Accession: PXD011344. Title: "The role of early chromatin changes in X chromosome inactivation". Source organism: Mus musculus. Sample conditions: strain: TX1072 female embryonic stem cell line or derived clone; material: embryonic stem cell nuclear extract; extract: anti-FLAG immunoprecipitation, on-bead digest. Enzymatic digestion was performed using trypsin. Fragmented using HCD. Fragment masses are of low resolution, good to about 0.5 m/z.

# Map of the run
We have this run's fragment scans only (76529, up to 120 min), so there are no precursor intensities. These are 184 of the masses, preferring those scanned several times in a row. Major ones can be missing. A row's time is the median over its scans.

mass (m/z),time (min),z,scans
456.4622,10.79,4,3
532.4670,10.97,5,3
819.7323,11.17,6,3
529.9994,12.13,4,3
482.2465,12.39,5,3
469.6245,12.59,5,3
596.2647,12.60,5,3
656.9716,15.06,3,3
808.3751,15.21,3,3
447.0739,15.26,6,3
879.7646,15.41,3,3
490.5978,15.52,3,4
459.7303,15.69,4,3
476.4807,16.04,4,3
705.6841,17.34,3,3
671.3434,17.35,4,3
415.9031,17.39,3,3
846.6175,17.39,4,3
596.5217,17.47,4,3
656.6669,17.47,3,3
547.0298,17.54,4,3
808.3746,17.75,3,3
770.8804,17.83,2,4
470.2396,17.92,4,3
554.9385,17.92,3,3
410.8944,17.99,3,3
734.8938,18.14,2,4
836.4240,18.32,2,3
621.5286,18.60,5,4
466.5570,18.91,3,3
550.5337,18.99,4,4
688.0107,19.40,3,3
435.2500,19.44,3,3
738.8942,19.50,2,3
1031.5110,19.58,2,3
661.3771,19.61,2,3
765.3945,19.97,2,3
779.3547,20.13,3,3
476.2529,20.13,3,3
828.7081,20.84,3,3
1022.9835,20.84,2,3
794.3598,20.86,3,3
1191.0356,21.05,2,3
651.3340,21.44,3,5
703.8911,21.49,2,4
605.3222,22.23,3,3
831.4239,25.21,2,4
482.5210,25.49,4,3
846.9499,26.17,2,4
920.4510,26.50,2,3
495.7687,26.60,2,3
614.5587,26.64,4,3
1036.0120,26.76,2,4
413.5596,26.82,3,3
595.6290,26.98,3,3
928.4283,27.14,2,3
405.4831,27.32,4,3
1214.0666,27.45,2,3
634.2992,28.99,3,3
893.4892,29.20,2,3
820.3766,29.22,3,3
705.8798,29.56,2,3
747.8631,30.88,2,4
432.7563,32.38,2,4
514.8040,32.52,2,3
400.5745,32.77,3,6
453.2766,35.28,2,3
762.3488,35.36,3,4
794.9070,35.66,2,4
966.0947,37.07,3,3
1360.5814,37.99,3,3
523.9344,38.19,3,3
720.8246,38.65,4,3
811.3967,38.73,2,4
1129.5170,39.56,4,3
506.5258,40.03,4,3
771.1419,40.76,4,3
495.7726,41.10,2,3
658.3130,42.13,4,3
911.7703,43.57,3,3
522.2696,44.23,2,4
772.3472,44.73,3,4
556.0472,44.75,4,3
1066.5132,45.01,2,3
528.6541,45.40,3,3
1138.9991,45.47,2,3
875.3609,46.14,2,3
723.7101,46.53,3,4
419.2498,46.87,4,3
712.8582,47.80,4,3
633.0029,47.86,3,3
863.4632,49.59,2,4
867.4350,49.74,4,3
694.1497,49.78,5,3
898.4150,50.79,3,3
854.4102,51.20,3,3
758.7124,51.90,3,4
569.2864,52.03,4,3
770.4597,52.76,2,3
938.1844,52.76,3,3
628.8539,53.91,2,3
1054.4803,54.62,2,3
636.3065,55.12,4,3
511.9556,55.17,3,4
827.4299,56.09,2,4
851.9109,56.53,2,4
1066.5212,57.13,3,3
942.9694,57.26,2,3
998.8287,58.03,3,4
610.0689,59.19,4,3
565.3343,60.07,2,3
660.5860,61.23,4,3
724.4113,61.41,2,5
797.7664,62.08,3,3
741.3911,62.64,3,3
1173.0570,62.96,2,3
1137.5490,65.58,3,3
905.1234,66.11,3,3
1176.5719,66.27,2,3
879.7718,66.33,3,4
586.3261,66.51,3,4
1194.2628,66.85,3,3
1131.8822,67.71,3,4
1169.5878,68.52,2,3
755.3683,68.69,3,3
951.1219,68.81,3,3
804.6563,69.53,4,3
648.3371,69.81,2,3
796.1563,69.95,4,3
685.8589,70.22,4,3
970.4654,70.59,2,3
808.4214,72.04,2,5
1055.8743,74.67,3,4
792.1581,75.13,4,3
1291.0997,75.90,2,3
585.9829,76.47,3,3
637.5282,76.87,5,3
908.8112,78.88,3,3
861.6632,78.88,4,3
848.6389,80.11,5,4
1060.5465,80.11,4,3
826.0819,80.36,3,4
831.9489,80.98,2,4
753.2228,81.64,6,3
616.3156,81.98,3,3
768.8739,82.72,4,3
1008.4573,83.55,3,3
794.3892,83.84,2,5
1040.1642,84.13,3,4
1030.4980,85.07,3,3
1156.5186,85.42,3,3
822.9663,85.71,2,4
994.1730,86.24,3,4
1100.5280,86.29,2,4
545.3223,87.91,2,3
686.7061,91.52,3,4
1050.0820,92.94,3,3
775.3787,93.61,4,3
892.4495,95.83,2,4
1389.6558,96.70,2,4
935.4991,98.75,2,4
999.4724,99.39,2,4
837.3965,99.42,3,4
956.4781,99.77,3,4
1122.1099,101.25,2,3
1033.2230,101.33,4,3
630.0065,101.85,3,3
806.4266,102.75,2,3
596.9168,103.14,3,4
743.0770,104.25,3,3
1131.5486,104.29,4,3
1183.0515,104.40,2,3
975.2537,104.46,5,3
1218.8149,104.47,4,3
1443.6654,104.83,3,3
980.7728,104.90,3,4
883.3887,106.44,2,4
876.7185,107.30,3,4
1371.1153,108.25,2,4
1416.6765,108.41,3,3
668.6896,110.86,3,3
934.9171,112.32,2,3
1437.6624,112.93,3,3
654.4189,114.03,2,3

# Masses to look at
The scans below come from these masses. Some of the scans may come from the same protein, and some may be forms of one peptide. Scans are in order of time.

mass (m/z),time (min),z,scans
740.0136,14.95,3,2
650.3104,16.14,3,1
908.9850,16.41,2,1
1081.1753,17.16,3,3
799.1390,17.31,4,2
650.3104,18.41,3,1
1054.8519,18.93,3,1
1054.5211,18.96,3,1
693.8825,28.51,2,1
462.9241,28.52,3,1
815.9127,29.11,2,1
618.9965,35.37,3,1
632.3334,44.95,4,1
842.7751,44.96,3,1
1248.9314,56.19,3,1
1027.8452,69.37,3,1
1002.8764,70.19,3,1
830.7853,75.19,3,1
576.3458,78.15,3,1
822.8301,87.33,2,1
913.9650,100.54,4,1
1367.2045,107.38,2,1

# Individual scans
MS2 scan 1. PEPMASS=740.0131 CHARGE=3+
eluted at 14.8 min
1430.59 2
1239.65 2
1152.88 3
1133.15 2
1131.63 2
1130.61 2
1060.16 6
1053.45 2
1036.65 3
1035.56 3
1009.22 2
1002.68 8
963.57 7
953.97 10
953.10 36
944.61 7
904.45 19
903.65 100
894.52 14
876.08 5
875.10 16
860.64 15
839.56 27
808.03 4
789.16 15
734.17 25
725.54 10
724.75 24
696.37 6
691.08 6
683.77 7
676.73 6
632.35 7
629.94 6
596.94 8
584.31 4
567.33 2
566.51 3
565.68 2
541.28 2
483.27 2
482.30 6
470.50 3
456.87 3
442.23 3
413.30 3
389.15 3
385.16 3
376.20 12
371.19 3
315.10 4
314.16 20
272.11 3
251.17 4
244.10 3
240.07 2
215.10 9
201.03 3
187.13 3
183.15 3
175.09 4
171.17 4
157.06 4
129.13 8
Interpreted peaks: y1 = 175.09 | y4 = 376.20 | y13(2+) = 596.94 | y14(2+) = 632.35 | y15(2+) = 696.37 | y16(2+) = 724.75 | y17(2+) = 789.16 | y18(2+) = 839.56 | y19(2+) = 875.10 | y20(2+) = 903.65 | y21(2+) = 953.10 | y22(2+) = 1002.68 | y23(2+) = 1060.16 | b2 = 215.10 | b3 = 314.16 | b4 = 413.30 | b6 = 541.28 | y1-H2O = 157.06 | y2-H2O = 244.10 | y16-H2O = 1430.59 | y20-H2O(2+) = 894.52 | a2 = 187.13 | precursor-H2O(3+) = 734.17
Sequences that fit:
1. VDVVGATQGQAGSCSRGPGDGGSR (high, 99%)
From: Eukaryotic translation initiation factor 4B (Eif4b, Q8BGD9)

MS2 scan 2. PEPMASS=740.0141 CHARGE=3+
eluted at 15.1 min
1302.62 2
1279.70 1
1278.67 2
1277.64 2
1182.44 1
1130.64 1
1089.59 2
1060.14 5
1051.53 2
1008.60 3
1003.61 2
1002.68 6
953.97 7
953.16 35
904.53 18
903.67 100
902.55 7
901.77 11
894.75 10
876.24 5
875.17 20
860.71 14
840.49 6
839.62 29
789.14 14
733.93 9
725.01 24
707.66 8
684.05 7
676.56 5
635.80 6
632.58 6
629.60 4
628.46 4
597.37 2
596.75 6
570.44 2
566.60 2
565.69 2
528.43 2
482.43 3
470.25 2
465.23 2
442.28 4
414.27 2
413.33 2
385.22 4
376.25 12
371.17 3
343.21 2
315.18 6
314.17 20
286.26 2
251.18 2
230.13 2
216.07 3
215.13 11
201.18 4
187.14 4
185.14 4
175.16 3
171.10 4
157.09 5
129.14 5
Same precursor as scan 1 and at about the same time. Shared peaks include that scan's y16(2+), y17(2+), y18(2+), y19(2+), y20(2+), y21(2+), y22(2+) and y23(2+).
Interpreted peaks: y1 = 175.16 | y4 = 376.25 | y14(2+) = 632.58 | y16(2+) = 725.01 | y17(2+) = 789.14 | y18(2+) = 839.62 | y19(2+) = 875.17 | y20(2+) = 903.67 | y21(2+) = 953.16 | y21(3+) = 635.80 | y22(2+) = 1002.68 | y23(2+) = 1060.14 | b2 = 215.13 | b3 = 314.17 | b4 = 413.33 | b5 = 470.25 | y1-H2O = 157.09 | b11-H2O = 1008.60 | a2 = 187.14 | a3 = 286.26 | a5 = 442.28 | y20-H2O(2+) or y20-NH3(2+) = 894.75
Sequences that fit:
1. VDVVGATQGQAGSCSRGPGDGGSR (high, 99%)
From: Eukaryotic translation initiation factor 4B (Eif4b, Q8BGD9)

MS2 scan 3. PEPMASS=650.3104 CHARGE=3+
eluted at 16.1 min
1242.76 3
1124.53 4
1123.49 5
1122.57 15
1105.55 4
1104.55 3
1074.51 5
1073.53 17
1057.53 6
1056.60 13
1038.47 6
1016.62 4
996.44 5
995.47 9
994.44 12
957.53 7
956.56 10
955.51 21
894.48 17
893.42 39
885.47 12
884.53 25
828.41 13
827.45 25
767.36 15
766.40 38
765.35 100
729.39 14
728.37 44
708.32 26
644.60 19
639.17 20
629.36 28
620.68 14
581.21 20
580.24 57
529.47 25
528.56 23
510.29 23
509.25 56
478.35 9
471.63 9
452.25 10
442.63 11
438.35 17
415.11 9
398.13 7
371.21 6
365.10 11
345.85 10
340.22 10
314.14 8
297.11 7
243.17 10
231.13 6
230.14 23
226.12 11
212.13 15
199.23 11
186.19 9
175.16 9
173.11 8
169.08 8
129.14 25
Interpreted peaks: y1 = 175.16 | y3 = 365.10 | y4 = 452.25 | y5 = 509.25 | y6 = 580.24 | y7 = 708.32 | y8 = 765.35 | y9 = 893.42 | y10 = 994.44 | y12 = 1122.57 | b2 = 173.11 | b4 = 415.11 | b6 = 629.36 | b7 = 728.37 | b8 = 827.45 | b9 = 884.53 | b10 = 955.51 | b10(2+) = 478.35 | b11 = 1056.60 | y12-H2O = 1104.55 | y12-NH3 = 1105.55 | b4-NH3 = 398.13 | b11-H2O = 1038.47 | precursor-H2O(3+) = 644.60 | y5 iso1 = 510.29 | y6 iso1 = 581.21 | b7 iso1 = 729.39 | y8 iso1 = 766.40 | b8 iso1 = 828.41 | b9 iso1 = 885.47 | y9 iso1 = 894.48 | b10 iso1 = 956.56 | y10 iso1 = 995.47 | b11 iso1 = 1057.53 | y12 iso1 = 1123.49
Sequences that fit:
1. DGNKVDVVGATQGQAGSCSR (high, 99%)
From: Eukaryotic translation initiation factor 4B (Eif4b, Q8BGD9)

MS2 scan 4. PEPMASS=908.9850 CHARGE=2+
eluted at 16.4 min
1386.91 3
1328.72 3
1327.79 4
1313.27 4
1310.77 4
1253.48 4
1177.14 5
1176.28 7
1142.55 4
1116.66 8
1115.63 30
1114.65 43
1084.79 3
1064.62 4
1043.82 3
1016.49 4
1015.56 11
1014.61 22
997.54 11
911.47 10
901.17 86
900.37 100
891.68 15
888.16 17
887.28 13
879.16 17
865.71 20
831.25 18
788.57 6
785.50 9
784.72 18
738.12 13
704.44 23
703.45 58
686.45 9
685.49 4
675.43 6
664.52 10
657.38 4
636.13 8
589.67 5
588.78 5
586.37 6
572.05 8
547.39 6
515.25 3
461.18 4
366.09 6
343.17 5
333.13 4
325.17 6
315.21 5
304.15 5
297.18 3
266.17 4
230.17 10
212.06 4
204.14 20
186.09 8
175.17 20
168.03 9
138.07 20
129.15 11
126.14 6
Interpreted peaks: y1 = 175.17 | y2 = 304.15 | y6 = 703.45 | y9 = 1014.61 | y10 = 1142.55 | y10(2+) = 572.05 | y12(2+) = 636.13 | y13 = 1327.79 | y13(2+) = 664.52 | y14(2+) = 738.12 | b3 = 230.17 | b4 = 343.17 | b6 = 547.39 | b8 = 675.43 | b12 = 1114.65 | y6-H2O = 685.49 | y6-NH3 = 686.45 | y9-NH3 = 997.54 | y13-NH3 = 1310.77 | b2-NH3 = 126.14 | b3-H2O = 212.06 | b4-H2O = 325.17 | b7-H2O = 586.37 | b8-H2O = 657.38 | a4 = 315.21 | precursor-H2O(2+) = 900.37 | y6 iso1 = 704.44 | y9 iso1 = 1015.56 | b12 iso1 = 1115.63 | y13 iso1 = 1328.72
Sequences that fit:
1. AASIFGGAKPVDTAARER (high, 99%)
From: Eukaryotic translation initiation factor 4B (Eif4b, Q8BGD9)

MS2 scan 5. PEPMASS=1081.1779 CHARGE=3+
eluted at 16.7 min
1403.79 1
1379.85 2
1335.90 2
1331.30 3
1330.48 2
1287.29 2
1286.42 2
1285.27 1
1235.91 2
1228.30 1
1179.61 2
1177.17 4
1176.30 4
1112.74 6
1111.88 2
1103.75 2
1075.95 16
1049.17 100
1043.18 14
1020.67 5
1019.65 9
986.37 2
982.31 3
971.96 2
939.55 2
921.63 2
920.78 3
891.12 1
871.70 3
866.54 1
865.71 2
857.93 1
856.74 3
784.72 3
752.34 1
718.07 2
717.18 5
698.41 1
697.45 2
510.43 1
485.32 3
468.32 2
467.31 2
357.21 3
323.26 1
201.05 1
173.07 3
Interpreted peaks: y3 = 357.21 | y4 = 485.32 | y9 = 1019.65 | y13(2+) = 717.18 | y16(2+) = 920.78 | y4-NH3 = 468.32 | y16-H3PO4(2+) = 871.70 | a2 = 173.07 | y9 iso1 = 1020.67
Sequences that fit:
1. SLENETLNKEEDCHS[Phospho]PTSKPPKPDQPLK (medium, 75%)
From: Eukaryotic translation initiation factor 4B (Eif4b, Q8BGD9), if the peptide is right

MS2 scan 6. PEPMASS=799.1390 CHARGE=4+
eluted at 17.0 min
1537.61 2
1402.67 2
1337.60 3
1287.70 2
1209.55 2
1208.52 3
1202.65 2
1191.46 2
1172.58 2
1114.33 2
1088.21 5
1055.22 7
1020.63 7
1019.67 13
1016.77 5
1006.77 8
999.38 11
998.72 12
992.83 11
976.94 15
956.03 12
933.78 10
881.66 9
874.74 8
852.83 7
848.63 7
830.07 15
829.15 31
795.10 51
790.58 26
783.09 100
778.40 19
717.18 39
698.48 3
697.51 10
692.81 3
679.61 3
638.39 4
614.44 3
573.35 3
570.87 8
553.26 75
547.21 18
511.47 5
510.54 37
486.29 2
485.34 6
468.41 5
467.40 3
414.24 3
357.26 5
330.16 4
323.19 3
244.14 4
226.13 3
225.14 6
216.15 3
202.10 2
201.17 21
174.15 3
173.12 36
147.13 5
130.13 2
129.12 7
Interpreted peaks: y1 = 147.13 | y3 = 357.26 | y4 = 485.34 | y6 = 697.51 | y9 = 1019.67 | y9(2+) = 510.54 | y13(2+) = 717.18 | y15(2+) = 829.15 | y15(3+) = 553.26 | y23(3+) = 874.74 | y26(3+) = 998.72 | b2 = 201.17 | b3 = 330.16 | b5 = 573.35 | b11 = 1287.70 | b12 = 1402.67 | b13 = 1537.61 | b15(2+) = 881.66 | b19(2+) = 1088.21 | b21(3+) = 790.58 | y1-H2O = 129.12 | y4-H2O = 467.40 | y4-NH3 = 468.41 | y15-H2O(3+) = 547.21 | b10-H2O(2+) = 570.87 | a2 = 173.12 | precursor-H2O(4+) = 795.10 | y4 iso1 = 486.29 | y6 iso1 = 698.48 | y9 iso1 = 1020.63
Sequences that fit:
1. SLENETLNKEEDC[Dioxidation]HSPTSKPPKPDQPLK (fairly high, 85%)
From: Eukaryotic translation initiation factor 4B (Eif4b, Q8BGD9)

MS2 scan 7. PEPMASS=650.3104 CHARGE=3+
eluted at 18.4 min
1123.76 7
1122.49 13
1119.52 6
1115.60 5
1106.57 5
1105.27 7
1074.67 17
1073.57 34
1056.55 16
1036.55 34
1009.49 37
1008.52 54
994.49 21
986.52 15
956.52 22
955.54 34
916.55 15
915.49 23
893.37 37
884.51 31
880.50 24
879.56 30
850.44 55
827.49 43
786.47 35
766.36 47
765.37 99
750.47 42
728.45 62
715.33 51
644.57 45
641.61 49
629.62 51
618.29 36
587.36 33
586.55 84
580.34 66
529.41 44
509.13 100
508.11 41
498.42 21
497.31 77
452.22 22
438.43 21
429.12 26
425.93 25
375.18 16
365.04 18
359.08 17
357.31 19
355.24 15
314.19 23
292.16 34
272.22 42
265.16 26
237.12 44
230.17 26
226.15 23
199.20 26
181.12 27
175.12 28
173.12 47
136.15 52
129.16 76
The same precursor as scan 3, but 2 min later. Shared peaks include scan 3's y1, y4, y5, y6, y8, y9, y10 and y12.
Interpreted peaks: y1 = 175.12 | y4 = 452.22 | y5 = 509.13 | y6 = 580.34 | y8 = 765.37 | y9 = 893.37 | y10 = 994.49 | y12 = 1122.49 | b2 = 173.12 | b7 = 728.45 | b8 = 827.49 | b9 = 884.51 | b10 = 955.54 | b11 = 1056.55 | b7(2+) or y3 = 365.04 | precursor-H2O(3+) = 644.57 | y8 iso1 = 766.36 | b10 iso1 = 956.52
Sequences that fit:
1. DGNKVDVVGATQGQAGSCSR (high, 99%)
From: Eukaryotic translation initiation factor 4B (Eif4b, Q8BGD9)

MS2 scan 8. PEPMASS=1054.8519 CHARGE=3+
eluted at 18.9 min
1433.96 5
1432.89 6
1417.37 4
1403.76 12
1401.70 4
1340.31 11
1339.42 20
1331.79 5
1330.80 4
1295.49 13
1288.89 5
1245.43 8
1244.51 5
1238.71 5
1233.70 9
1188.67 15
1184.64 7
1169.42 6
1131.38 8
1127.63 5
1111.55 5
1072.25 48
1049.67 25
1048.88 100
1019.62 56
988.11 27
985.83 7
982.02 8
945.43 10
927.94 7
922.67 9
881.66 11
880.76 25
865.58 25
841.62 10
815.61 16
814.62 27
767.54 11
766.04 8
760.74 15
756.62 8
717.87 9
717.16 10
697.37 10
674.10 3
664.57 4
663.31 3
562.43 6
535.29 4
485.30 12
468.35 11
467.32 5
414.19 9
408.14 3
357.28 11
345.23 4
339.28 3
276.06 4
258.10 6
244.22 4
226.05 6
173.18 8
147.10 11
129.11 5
Compared with scan 6, this peptide measures about 30.99 Da lighter. Recurring here: scan 6's y1, y3, y4, y6, y9 and y13(2+). Moved by the same mass, divided by the ion's charge: scan 6's b19(2+) to 1072.25, y26(3+) to 988.11.
Interpreted peaks: y1 = 147.10 | y3 = 357.28 | y4 = 485.30 | y6 = 697.37 | y8 = 922.67 | y9 = 1019.62 | y13 = 1432.89 | y13(2+) = 717.16 | y14(2+) = 760.74 | y16(2+) = 880.76 | y21(2+) = 1188.67 | y23(2+) = 1295.49 | y25(2+) = 1417.37 | y25(3+) = 945.43 | y26(3+) = 988.11 | b19(2+) = 1072.25 | b21(2+) = 1169.42 | b22(2+) = 1233.70 | b24(2+) = 1339.42 | y1-H2O = 129.11 | y3-H2O = 339.28 | y4-H2O = 467.32 | y4-NH3 = 468.35 | b24-H2O(2+) = 1330.80 | a2 = 173.18 | b25(2+) or b12 = 1403.76 | precursor-H2O(3+) = 1048.88 | y13 iso1 = 1433.96
Sequences that fit:
1. SLENETLN[Deamidated]KEEDCHSPTSKPPKPDQPLK (medium, 75%)
2. SLENETLNKEEDCHSPTSKPPKPDQPLK via the M+1 peak (very low, 5%)
The extra dalton could be deamidation or an isotope peak.
From: Eukaryotic translation initiation factor 4B (Eif4b, Q8BGD9)

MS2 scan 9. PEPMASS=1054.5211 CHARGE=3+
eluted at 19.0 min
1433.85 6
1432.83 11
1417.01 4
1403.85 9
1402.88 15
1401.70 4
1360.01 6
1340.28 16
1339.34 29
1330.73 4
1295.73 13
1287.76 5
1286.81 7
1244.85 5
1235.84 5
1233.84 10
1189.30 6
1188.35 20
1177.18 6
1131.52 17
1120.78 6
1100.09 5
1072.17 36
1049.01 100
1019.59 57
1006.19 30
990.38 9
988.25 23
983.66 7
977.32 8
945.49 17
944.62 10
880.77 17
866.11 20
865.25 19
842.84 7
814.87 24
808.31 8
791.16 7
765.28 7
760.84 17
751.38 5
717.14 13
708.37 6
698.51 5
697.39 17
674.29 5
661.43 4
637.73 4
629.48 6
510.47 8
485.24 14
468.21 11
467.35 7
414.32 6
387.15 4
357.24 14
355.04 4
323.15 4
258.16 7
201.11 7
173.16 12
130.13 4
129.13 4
Against scan 6, this peptide measures about 31.99 Da lighter. Recurring here: scan 6's b2, y3, y4, y6, y9, y9(2+) and y13(2+). Moved by the same mass, divided by the ion's charge: scan 6's b15(2+) to 865.25, b19(2+) to 1072.17.
Interpreted peaks: y3 = 357.24 | y4 = 485.24 | y6 = 697.39 | y9 = 1019.59 | y9(2+) = 510.47 | y13 = 1432.83 | y13(2+) = 717.14 | y14(2+) = 760.84 | y16(2+) = 880.77 | y20(2+) = 1131.52 | y21(2+) = 1188.35 | y22(2+) = 1244.85 | b2 = 201.11 | b6 = 674.29 | b15(2+) = 865.25 | b19(2+) = 1072.17 | b20(2+) = 1120.78 | b24(2+) = 1339.34 | b27(3+) = 1006.19 | y1-H2O = 129.13 | y4-H2O = 467.35 | y4-NH3 = 468.21 | y14-H2O(2+) = 751.38 | a2 = 173.16 | y6 iso1 = 698.51 | y13 iso1 = 1433.85
Sequences that fit:
1. SLENETLNKEEDCHSPTSKPPKPDQPLK (high, 99%)
From: Eukaryotic translation initiation factor 4B (Eif4b, Q8BGD9)

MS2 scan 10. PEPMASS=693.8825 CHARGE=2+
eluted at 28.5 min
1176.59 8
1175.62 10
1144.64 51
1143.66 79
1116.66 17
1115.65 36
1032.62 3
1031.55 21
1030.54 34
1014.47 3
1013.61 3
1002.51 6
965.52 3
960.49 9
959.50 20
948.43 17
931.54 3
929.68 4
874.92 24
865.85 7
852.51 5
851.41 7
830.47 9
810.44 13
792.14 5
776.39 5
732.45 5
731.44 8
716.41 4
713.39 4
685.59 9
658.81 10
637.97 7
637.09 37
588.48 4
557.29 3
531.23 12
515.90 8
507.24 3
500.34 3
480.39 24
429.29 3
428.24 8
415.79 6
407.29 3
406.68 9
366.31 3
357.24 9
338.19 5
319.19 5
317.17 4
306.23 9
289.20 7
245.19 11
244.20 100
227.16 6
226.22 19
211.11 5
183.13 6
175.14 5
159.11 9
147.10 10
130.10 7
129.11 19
Interpreted peaks: y1 = 147.10 | y2 = 244.20 | y3 = 357.24 | y4 = 428.24 | y5 = 557.29 | b5 = 531.23 | b7 = 731.44 | b8 = 830.47 | b9 = 959.50 | b9(2+) = 480.39 | b10 = 1030.54 | b10(2+) = 515.90 | b11 = 1143.66 | y2-H2O = 226.22 | b7-H2O = 713.39 | b10-NH3 = 1013.61 | a9 = 931.54 | a10 = 1002.51 | a11 = 1115.65 | a1 or y1-H2O = 129.11 | b7 iso1 = 732.45 | b9 iso1 = 960.49 | b10 iso1 = 1031.55 | b11 iso1 = 1144.64
Sequences that fit:
1. RGTTDLSVEALPK (high, 99%)
From: ESF1 homolog (Esf1, Q3V1V3)

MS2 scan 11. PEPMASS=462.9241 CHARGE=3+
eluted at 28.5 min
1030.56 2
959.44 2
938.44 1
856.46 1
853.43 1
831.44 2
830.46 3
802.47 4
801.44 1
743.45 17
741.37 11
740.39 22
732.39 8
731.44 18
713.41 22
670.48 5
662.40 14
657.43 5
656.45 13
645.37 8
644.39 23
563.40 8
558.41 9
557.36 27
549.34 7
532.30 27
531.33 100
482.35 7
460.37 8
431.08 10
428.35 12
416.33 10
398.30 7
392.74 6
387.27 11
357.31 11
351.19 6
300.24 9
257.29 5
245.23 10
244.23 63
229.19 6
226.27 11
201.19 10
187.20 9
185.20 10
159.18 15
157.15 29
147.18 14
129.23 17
The same neutral mass as scan 10, in a different charge state and at about the same time. Recurring here: scan 10's b8, b9, b10, y1, y2, y3, y4 and y5.
Interpreted peaks: y1 = 147.18 | y2 = 244.23 | y3 = 357.31 | y4 = 428.35 | y5 = 557.36 | y6 = 656.45 | y7 = 743.45 | b4 = 416.33 | b5 = 531.33 | b6 = 644.39 | b7 = 731.44 | b8 = 830.46 | b9 = 959.44 | b10 = 1030.56 | y2-H2O = 226.27 | b4-H2O = 398.30 | b7-H2O = 713.41 | b11-H2O(2+) = 563.40 | a8 = 802.47 | a1 or y1-H2O = 129.23 | b5 iso1 = 532.30 | y5 iso1 = 558.41 | b6 iso1 = 645.37 | y6 iso1 = 657.43 | b7 iso1 = 732.39 | b8 iso1 = 831.44
Sequences that fit:
1. RGTTDLSVEALPK (high, 99%)
From: ESF1 homolog (Esf1, Q3V1V3)

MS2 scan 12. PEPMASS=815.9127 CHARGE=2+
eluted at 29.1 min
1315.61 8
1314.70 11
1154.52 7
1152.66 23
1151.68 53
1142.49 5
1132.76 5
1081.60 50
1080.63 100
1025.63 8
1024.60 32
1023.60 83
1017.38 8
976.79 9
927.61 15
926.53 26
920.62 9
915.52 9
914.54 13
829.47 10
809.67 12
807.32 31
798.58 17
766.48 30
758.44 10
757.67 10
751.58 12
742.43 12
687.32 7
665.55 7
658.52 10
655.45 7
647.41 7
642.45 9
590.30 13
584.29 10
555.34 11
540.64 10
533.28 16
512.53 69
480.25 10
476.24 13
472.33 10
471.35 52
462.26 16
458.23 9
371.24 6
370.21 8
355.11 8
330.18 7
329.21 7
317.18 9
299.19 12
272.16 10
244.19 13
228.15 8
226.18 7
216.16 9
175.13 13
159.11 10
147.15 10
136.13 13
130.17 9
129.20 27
Interpreted peaks: y1 = 175.13 | y4 = 471.35 | y5 = 584.29 | y6 = 655.45 | y7 = 742.43 | y8 = 829.47 | y9 = 926.53 | y10 = 1023.60 | y10(2+) = 512.53 | y11 = 1080.63 | y12 = 1151.68 | y13 = 1314.70 | b2 = 159.11 | b3 = 216.16 | b4 = 317.18 | b5 = 480.25 | b4-H2O = 299.19 | b5-H2O = 462.26 | b6-H2O = 533.28 | b7-H2O = 590.30 | b8-H2O = 687.32 | b13-H2O = 1142.49 | precursor-H2O(2+) = 807.32 | imm. Y = 136.13 | y4 iso1 = 472.33 | y9 iso1 = 927.61 | y10 iso1 = 1024.60 | y11 iso1 = 1081.60 | y12 iso1 = 1152.66 | y13 iso1 = 1315.61
Sequences that fit:
1. ASGTYAGPPSSALPAQR (high, 99%)
From: Transcription factor Gibbin (Ahdc1, Q6PAL7)

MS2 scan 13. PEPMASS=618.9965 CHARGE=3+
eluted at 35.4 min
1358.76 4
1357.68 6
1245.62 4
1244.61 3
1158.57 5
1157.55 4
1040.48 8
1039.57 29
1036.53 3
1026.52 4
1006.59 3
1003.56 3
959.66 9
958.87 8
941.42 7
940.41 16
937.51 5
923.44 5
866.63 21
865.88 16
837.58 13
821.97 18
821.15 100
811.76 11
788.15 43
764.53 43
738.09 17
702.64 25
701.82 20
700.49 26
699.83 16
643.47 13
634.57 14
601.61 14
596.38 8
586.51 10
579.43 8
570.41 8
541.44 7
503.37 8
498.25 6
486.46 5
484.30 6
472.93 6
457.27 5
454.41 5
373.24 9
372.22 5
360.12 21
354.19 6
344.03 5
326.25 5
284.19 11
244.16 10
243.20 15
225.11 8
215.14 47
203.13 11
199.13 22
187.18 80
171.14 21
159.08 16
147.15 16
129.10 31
Interpreted peaks: y1 = 147.15 | y2 = 284.19 | y3(2+) = 199.13 | y8 = 1026.52 | y9 = 1157.55 | y10(2+) = 643.47 | y11(2+) = 699.83 | y12(2+) = 764.53 | y13(2+) = 821.15 | b2 = 215.14 | b4 = 457.27 | y1-H2O = 129.10 | y10-H2O(2+) = 634.57 | b8-H2O = 940.41 | a2 = 187.18
Sequences that fit:
1. TLLELQMESERQLHK (high, 99%)
From: GRB10-interacting GYF protein 1 (Gigyf1, Q99MR1)

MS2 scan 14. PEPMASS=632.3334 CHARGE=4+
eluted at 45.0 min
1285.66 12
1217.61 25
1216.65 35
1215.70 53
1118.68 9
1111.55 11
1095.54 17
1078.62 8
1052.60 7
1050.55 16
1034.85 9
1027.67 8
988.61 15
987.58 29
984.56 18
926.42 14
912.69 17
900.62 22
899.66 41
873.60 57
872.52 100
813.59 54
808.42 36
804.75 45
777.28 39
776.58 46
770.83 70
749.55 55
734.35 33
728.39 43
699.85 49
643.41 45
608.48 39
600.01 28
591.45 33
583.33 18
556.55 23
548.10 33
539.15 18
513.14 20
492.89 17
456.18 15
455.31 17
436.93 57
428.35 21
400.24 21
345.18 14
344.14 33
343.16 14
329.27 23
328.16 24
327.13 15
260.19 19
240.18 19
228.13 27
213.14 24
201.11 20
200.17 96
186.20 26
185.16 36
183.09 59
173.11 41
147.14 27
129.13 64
Interpreted peaks: y1 = 147.14 | y2 = 260.19 | y5 = 591.45 | y8 = 872.52 | y8(2+) = 436.93 | y9 = 987.58 | y10 = 1118.68 | y11 = 1215.70 | y11(2+) = 608.48 | y16(2+) = 899.66 | y21(3+) = 776.58 | b2 = 200.17 | b3 = 328.16 | b14(2+) = 770.83 | y1-H2O = 129.13 | b8-H2O = 808.42 | b6-H2O or b11-H2O(2+) = 583.33 | y8 iso1 = 873.60 | y9 iso1 = 988.61 | y11 iso1 = 1216.65
Sequences that fit:
1. AQQDTGKPTQKQPMDPALSMLIK (fairly high, 90%)
From: ESF1 homolog (Esf1, Q3V1V3)

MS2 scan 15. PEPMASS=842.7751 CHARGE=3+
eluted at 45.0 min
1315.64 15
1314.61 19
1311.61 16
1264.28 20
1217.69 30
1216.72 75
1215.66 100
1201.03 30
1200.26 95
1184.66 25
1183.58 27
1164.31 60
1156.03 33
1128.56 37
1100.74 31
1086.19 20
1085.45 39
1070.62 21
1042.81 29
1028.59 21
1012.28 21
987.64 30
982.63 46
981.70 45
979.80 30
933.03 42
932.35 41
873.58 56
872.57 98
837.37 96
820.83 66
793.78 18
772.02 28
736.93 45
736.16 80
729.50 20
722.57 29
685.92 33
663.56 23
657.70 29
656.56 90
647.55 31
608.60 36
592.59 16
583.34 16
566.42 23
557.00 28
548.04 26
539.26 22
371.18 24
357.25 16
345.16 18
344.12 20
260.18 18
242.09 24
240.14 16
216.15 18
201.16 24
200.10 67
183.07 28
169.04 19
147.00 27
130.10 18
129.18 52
Same neutral mass as scan 14, in a different charge state and at about the same time. The peaks in common include that scan's b2, y1, y2, y8, y9 and y11.
Interpreted peaks: y1 = 147.00 | y2 = 260.18 | y8 = 872.57 | y9 = 987.64 | y11 = 1215.66 | y13(2+) = 736.16 | y19(2+) = 1042.81 | y21(2+) = 1164.31 | b2 = 200.10 | b7 = 729.50 | b11 = 1183.58 | b11(2+) = 592.59 | b12 = 1311.61 | b12(2+) = 656.56 | b19(2+) = 1012.28 | y1-H2O = 129.18 | y12-H2O(2+) = 663.56 | b2-NH3 = 183.07 | b12-H2O(2+) = 647.55 | b6-H2O or b11-H2O(2+) = 583.34 | y11(2+) or b17(3+) = 608.60 | y8 iso1 = 873.58 | b11 iso1 = 1184.66 | y11 iso1 = 1216.72
Sequences that fit:
1. AQQDTGKPTQKQPMDPALSMLIK (high, 99%)
From: ESF1 homolog (Esf1, Q3V1V3)

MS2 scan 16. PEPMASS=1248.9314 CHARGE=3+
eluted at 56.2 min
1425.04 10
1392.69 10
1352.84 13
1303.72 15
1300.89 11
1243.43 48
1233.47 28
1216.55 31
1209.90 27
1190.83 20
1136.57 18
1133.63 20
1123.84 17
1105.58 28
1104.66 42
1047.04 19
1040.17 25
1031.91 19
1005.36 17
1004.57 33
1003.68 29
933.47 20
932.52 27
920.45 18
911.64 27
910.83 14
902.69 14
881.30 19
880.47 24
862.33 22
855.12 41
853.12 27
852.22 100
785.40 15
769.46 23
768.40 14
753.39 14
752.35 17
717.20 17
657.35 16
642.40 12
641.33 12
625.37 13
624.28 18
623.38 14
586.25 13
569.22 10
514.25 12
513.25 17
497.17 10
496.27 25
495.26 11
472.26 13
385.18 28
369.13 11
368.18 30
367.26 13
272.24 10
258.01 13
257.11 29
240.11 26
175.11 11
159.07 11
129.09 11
Interpreted peaks: y4 = 472.26 | y5 = 586.25 | y6 = 657.35 | y7 = 785.40 | y8 = 932.52 | y9 = 1003.68 | y11 = 1233.47 | y16(2+) = 855.12 | y17(2+) = 911.64 | y18(2+) = 1004.57 | y19(2+) = 1040.17 | y25(2+) = 1425.04 | b2 = 257.11 | b3 = 385.18 | b4 = 513.25 | b5 = 641.33 | b6 = 769.46 | y5-NH3 = 569.22 | y11-NH3 = 1216.55 | b2-NH3 = 240.11 | b3-H2O = 367.26 | b3-NH3 = 368.18 | b4-H2O = 495.26 | b4-NH3 = 496.27 | b5-H2O = 623.38 | b5-NH3 = 624.28 | b6-NH3 = 752.35 | b7-NH3 = 880.47 | b9-NH3 = 1136.57 | b11-NH3 = 1392.69 | y1-H2O or b2(2+) = 129.09 | y10 or y20(2+) = 1104.66 | imm. W = 159.07 | b3-NH3 iso1 = 369.13 | b4-NH3 iso1 = 497.17 | y8 iso1 = 933.47
Sequences that fit:
1. QQQQQQQQQQQQEAWLSSTSLQ[Deamidated]TAFQANHSTK (low, 50%)
2. QQQQQQQQQQQQEAWLSSTSLQTAFQANHSTK via the M+1 peak (very low, 20%)
3. QQQQQQQQQQQQEAWLSSTSLQTAFQ[Deamidated]ANHSTK (very low, 10%)
From: GRB10-interacting GYF protein 1 (Gigyf1, Q99MR1)

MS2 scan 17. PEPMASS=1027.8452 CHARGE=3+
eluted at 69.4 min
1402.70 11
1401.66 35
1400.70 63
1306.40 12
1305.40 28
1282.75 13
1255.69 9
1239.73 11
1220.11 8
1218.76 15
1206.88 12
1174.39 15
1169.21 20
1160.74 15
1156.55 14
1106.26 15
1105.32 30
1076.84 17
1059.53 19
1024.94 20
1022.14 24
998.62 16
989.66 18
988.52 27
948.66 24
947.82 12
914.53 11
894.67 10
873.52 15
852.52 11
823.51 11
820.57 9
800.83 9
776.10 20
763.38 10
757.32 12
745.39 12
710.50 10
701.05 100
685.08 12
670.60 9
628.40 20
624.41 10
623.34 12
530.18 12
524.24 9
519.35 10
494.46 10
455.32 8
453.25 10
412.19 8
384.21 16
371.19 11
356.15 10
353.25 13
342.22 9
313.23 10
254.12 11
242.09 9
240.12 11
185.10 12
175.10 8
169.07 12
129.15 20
Interpreted peaks: y1 = 175.10 | y4 = 519.35 | y8 = 988.52 | y9 = 1059.53 | y12 = 1400.70 | y12(2+) = 701.05 | y13(2+) = 757.32 | y14(2+) = 800.83 | y19(2+) = 1076.84 | y20(2+) = 1105.32 | y21(2+) = 1169.21 | y22(2+) = 1218.76 | b6 = 745.39 | b7 = 873.52 | b11 = 1255.69 | b12(2+) = 685.08 | b21(2+) = 1160.74 | y10-H2O = 1156.55 | b2-H2O = 242.09 | b3-H2O = 371.19 | b14-H2O(2+) = 776.10 | b11(2+) or b5-H2O = 628.40 | precursor-H2O(3+) = 1022.14 | y8 iso1 = 989.66 | y12 iso1 = 1401.66
Sequences that fit:
1. MKEEQVQGPVELLSIPEDAPEKDWASR (high, 99%)
From: ESF1 homolog (Esf1, Q3V1V3)

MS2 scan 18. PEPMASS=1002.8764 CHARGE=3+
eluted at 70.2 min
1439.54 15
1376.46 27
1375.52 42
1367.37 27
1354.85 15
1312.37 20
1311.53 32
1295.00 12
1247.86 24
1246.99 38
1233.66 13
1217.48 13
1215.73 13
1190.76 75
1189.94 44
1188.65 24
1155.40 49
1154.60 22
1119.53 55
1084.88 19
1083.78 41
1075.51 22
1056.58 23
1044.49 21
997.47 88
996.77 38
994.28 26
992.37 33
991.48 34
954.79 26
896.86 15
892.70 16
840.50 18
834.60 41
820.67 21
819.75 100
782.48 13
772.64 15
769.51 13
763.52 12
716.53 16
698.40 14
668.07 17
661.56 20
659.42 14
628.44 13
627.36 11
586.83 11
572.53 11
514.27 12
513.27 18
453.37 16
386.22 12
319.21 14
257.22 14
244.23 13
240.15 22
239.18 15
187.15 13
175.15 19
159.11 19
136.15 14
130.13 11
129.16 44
Interpreted peaks: y1 = 175.15 | y3 = 319.21 | y6 = 659.42 | y7 = 772.64 | y9 = 1056.58 | y16(2+) = 991.48 | y18(2+) = 1083.78 | y19(2+) = 1119.53 | y20(2+) = 1154.60 | y21(2+) = 1189.94 | y22(2+) = 1246.99 | y23(2+) = 1311.53 | y24(2+) = 1375.52 | y25(2+) = 1439.54 | b2 = 257.22 | b2(2+) = 129.16 | b5 = 627.36 | b6 = 698.40 | b7 = 769.51 | b8 = 840.50 | b18(2+) = 1044.49 | b22(2+) = 1295.00 | b23(3+) = 896.86 | y2-H2O = 244.23 | b2-H2O = 239.18 | b2-NH3 = 240.15 | y5-H2O or b10(2+) = 513.27 | y11(2+) or y16(3+) = 661.56 | precursor-H2O(3+) = 996.77 | imm. Y = 136.15
Sequences that fit:
1. KQQELAAAALYQQLQHQHFLQLVGSR via the M+1 peak (fairly high, 90%)
From: GRB10-interacting GYF protein 1 (Gigyf1, Q99MR1)

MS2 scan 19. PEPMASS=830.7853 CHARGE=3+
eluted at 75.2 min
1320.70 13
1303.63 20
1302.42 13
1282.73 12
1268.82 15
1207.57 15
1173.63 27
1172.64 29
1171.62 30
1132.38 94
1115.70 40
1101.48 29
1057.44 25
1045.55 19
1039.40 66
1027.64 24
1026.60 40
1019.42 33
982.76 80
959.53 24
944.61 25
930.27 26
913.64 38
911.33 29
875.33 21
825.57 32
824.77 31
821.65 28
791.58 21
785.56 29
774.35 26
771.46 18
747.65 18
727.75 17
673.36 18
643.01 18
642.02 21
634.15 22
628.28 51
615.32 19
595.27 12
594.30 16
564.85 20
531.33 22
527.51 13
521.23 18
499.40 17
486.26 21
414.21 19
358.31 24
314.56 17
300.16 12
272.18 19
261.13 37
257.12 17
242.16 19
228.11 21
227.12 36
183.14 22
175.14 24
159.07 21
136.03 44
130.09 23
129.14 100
Interpreted peaks: y2 = 261.13 | y10 = 1207.57 | y11 = 1320.70 | y13(2+) = 774.35 | y15(2+) = 875.33 | y17(2+) = 982.76 | y18(2+) = 1039.40 | y19(2+) = 1132.38 | b3 = 414.21 | b8 = 944.61 | b9 = 1057.44 | b19(2+) = 1115.70 | y1-H2O = 129.14 | y4-H2O = 486.26 | precursor-H2O(3+) = 824.77 | imm. Y = 136.03 | imm. W = 159.07
Sequences that fit:
1. KVWINTSDIILVGLRDYQDNK (high, 99%)
From: Eukaryotic translation initiation factor 1A, X-chromosomal (Eif1ax, Q8BMJ3)

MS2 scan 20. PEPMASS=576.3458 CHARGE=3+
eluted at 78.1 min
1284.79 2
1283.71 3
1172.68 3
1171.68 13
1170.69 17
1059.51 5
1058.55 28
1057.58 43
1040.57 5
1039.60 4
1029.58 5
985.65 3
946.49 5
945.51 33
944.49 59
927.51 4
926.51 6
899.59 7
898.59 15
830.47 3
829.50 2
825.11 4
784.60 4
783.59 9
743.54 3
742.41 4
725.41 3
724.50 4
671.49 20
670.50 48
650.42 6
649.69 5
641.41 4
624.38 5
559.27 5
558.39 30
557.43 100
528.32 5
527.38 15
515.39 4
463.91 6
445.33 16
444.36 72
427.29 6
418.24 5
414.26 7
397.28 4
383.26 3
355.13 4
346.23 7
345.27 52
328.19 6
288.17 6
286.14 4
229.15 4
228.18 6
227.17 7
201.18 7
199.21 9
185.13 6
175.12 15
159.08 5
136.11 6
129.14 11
Compared with scan 19, the neutral mass is about 763.32 Da lighter. Recurring here: scan 19's b3, b8 and b9. Shifted by that mass: that scan's y10 to 444.36 (y4 here), y11 to 557.43 (y5 here).
Interpreted peaks: y1 = 175.12 | y2 = 288.17 | y3 = 345.27 | y4 = 444.36 | y5 = 557.43 | y6 = 670.50 | y7 = 783.59 | y8 = 898.59 | y9 = 985.65 | b3 = 414.26 | b4 = 527.38 | b5 = 641.41 | b6 = 742.41 | b7 = 829.50 | b8 = 944.49 | b9 = 1057.58 | b10 = 1170.69 | b11 = 1283.71 | y3-NH3 = 328.19 | y4-NH3 = 427.29 | b3-NH3 = 397.28 | b5-NH3 = 624.38 | b6-H2O = 724.50 | b8-H2O = 926.51 | b9-H2O = 1039.60 | b9-NH3 = 1040.57 | imm. W = 159.08 | y4 iso1 = 445.33 | b4 iso1 = 528.32 | y5 iso1 = 558.39 | y6 iso1 = 671.49 | y7 iso1 = 784.60 | y8 iso1 = 899.59 | b8 iso1 = 945.51 | b9 iso1 = 1058.55 | b10 iso1 = 1171.68 | b11 iso1 = 1284.79
Sequences that fit:
1. KVWINTSDIILVGLR (high, 99%)
From: Eukaryotic translation initiation factor 1A, X-chromosomal (Eif1ax, Q8BMJ3)

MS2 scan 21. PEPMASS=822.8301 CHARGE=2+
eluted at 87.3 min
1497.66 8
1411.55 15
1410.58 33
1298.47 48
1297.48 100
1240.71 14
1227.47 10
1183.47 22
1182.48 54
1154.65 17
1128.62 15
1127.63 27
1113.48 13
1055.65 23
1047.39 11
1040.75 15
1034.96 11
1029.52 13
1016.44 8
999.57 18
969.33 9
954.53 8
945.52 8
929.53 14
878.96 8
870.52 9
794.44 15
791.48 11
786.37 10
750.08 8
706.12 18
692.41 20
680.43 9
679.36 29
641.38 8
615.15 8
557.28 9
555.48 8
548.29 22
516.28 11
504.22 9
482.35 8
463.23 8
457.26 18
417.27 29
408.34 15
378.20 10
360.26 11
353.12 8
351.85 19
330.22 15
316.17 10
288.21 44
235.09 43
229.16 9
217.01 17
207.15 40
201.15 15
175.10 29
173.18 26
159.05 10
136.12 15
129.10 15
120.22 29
Interpreted peaks: y1 = 175.10 | y2 = 288.21 | y3 = 417.27 | y4 = 548.29 | y10 = 1182.48 | y11 = 1297.48 | y12 = 1410.58 | y13 = 1497.66 | b2 = 235.09 | b4 = 463.23 | b2-H2O = 217.01 | b3-H2O = 330.22 | a2 = 207.15 | y10 iso1 = 1183.47 | y11 iso1 = 1298.47 | y12 iso1 = 1411.55
Sequences that fit:
1. FSLDCPSCD[Dehydrated]M[Oxidation]MELR (very low, 30%)
2. FSLDCP[Oxidation]SCD[Dehydrated]MMELR (very low, 25%)
3. FSLDCPS[Dehydrated]CDM[Oxidation]MELR (very low, 20%)
4. FSLDCPSCD[Dehydrated]MM[Oxidation]ELR (very low, 5%)
Same sequence; the site is what is uncertain.
From: Cell division cycle and apoptosis regulator protein 1 (Ccar1, Q8CH18)

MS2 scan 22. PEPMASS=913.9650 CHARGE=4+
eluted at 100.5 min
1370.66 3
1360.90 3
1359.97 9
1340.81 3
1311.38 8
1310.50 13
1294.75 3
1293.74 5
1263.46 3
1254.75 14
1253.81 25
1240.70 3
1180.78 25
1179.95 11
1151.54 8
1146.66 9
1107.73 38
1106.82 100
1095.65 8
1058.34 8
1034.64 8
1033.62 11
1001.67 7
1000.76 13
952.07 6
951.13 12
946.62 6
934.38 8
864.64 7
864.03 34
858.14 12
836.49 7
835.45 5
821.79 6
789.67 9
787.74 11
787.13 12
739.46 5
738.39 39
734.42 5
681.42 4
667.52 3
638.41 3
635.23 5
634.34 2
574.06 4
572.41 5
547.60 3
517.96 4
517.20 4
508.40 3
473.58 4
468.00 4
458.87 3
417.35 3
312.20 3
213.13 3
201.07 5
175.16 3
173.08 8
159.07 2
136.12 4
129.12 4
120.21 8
Interpreted peaks: y1 = 175.16 | y11(2+) = 681.42 | y13(2+) = 789.67 | y14(2+) = 858.14 | y15(2+) = 951.13 | y16(2+) = 1000.76 | y17(2+) = 1058.34 | y18(2+) = 1106.82 | y19(2+) = 1179.95 | y19(3+) = 787.13 | y20(2+) = 1253.81 | y21(2+) = 1310.50 | y22(2+) = 1359.97 | y29(3+) = 1151.54 | b2 = 201.07 | b7 = 734.42 | b8 = 835.45 | b9 = 934.38 | b9(2+) = 468.00 | b10 = 1033.62 | b11 = 1146.66 | b12 = 1293.74 | a2 = 173.08 | imm. F = 120.21 | imm. W = 159.07 | b10 iso1 = 1034.64 | b12 iso1 = 1294.75
Sequences that fit:
1. TVPAHVETVVLFFPDVWHCLPTRSEWETLSR via the M+1 peak (medium, 75%)
From: Cell division cycle and apoptosis regulator protein 1 (Ccar1, Q8CH18), if the peptide is right

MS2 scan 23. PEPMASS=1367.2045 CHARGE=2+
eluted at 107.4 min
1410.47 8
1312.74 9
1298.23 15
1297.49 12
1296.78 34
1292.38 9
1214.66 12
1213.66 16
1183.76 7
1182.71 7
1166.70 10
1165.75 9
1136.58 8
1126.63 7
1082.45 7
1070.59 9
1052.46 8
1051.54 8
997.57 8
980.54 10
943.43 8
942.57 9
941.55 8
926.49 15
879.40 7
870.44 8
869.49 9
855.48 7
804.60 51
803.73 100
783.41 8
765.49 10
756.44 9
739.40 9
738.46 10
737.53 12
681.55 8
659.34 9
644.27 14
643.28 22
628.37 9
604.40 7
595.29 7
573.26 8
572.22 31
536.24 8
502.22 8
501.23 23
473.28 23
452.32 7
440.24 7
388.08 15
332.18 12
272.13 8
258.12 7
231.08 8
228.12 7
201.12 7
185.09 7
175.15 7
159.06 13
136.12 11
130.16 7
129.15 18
Interpreted peaks: y5 = 473.28 | y6 = 659.34 | y8 = 869.49 | y9 = 926.49 | y10 = 997.57 | y11 = 1126.63 | y12 = 1213.66 | y13 = 1312.74 | b2 = 228.12 | b9 = 783.41 | y1-H2O = 129.15 | y10-NH3 = 980.54 | b9-H2O = 765.49 | imm. W = 159.06 | y12 iso1 = 1214.66
Sequences that fit:
1. VQLGGLGSAPLNQWVSEAGPLWGGPDK (fairly high, 90%)
From: GRB10-interacting GYF protein 1 (Gigyf1, Q99MR1)

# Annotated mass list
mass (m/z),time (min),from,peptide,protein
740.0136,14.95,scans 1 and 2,VDVVGATQGQAGSCSRGPGDGGSR,Eif4b
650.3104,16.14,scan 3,DGNKVDVVGATQGQAGSCSR,Eif4b
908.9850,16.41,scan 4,AASIFGGAKPVDTAARER,Eif4b
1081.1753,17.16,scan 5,SLENETLNKEEDCHS[Phospho]PTSKPPKPDQPLK (uncertain),"Eif4b, if the peptide is right"
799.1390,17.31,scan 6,SLENETLNKEEDC[Dioxidation]HSPTSKPPKPDQPLK,Eif4b
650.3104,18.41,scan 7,DGNKVDVVGATQGQAGSCSR,Eif4b
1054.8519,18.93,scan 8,SLENETLN[Deamidated]KEEDCHSPTSKPPKPDQPLK (uncertain),Eif4b
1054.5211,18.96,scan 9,SLENETLNKEEDCHSPTSKPPKPDQPLK,Eif4b
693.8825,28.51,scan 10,RGTTDLSVEALPK,Esf1
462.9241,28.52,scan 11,RGTTDLSVEALPK,Esf1
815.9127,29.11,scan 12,ASGTYAGPPSSALPAQR,Ahdc1
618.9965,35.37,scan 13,TLLELQMESERQLHK,Gigyf1
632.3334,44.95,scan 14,AQQDTGKPTQKQPMDPALSMLIK,Esf1
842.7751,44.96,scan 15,AQQDTGKPTQKQPMDPALSMLIK,Esf1
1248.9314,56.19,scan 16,QQQQQQQQQQQQEAWLSSTSLQ[Deamidated]TAFQANHSTK (modification uncertain),Gigyf1
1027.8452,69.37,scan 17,MKEEQVQGPVELLSIPEDAPEKDWASR,Esf1
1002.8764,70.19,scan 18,KQQELAAAALYQQLQHQHFLQLVGSR via the M+1 peak,Gigyf1
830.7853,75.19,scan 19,KVWINTSDIILVGLRDYQDNK,Eif1ax
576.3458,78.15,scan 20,KVWINTSDIILVGLR,Eif1ax
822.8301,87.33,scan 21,FSLDCPSCD[Dehydrated]M[Oxidation]MELR (site uncertain),Ccar1
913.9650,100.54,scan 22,TVPAHVETVVLFFPDVWHCLPTRSEWETLSR via the M+1 peak (uncertain),"Ccar1, if the peptide is right"
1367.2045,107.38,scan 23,VQLGGLGSAPLNQWVSEAGPLWGGPDK,Gigyf1

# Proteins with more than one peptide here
- Scans 1, 2, 3, 4, 6, 7, 8 and 9: 4 peptides of Eukaryotic translation initiation factor 4B (Eif4b, Q8BGD9). These scans cover residues 357-374, 445-472 and 526-553 of its 611 residues. Scan 5 may belong here too.
- Scans 10, 11, 14, 15 and 17: 3 peptides of ESF1 homolog (Esf1, Q3V1V3). These scans cover residues 172-184, 388-414 and 805-827 of its 845 residues.
- Scans 13, 16, 18 and 23: 4 peptides of GRB10-interacting GYF protein 1 (Gigyf1, Q99MR1). These scans cover residues 555-580, 773-787, 804-830 and 973-1004 of its 1044 residues.
- Scans 19 and 20: 2 peptides of Eukaryotic translation initiation factor 1A, X-chromosomal (Eif1ax, Q8BMJ3). These scans cover residues 68-88 of its 144 residues.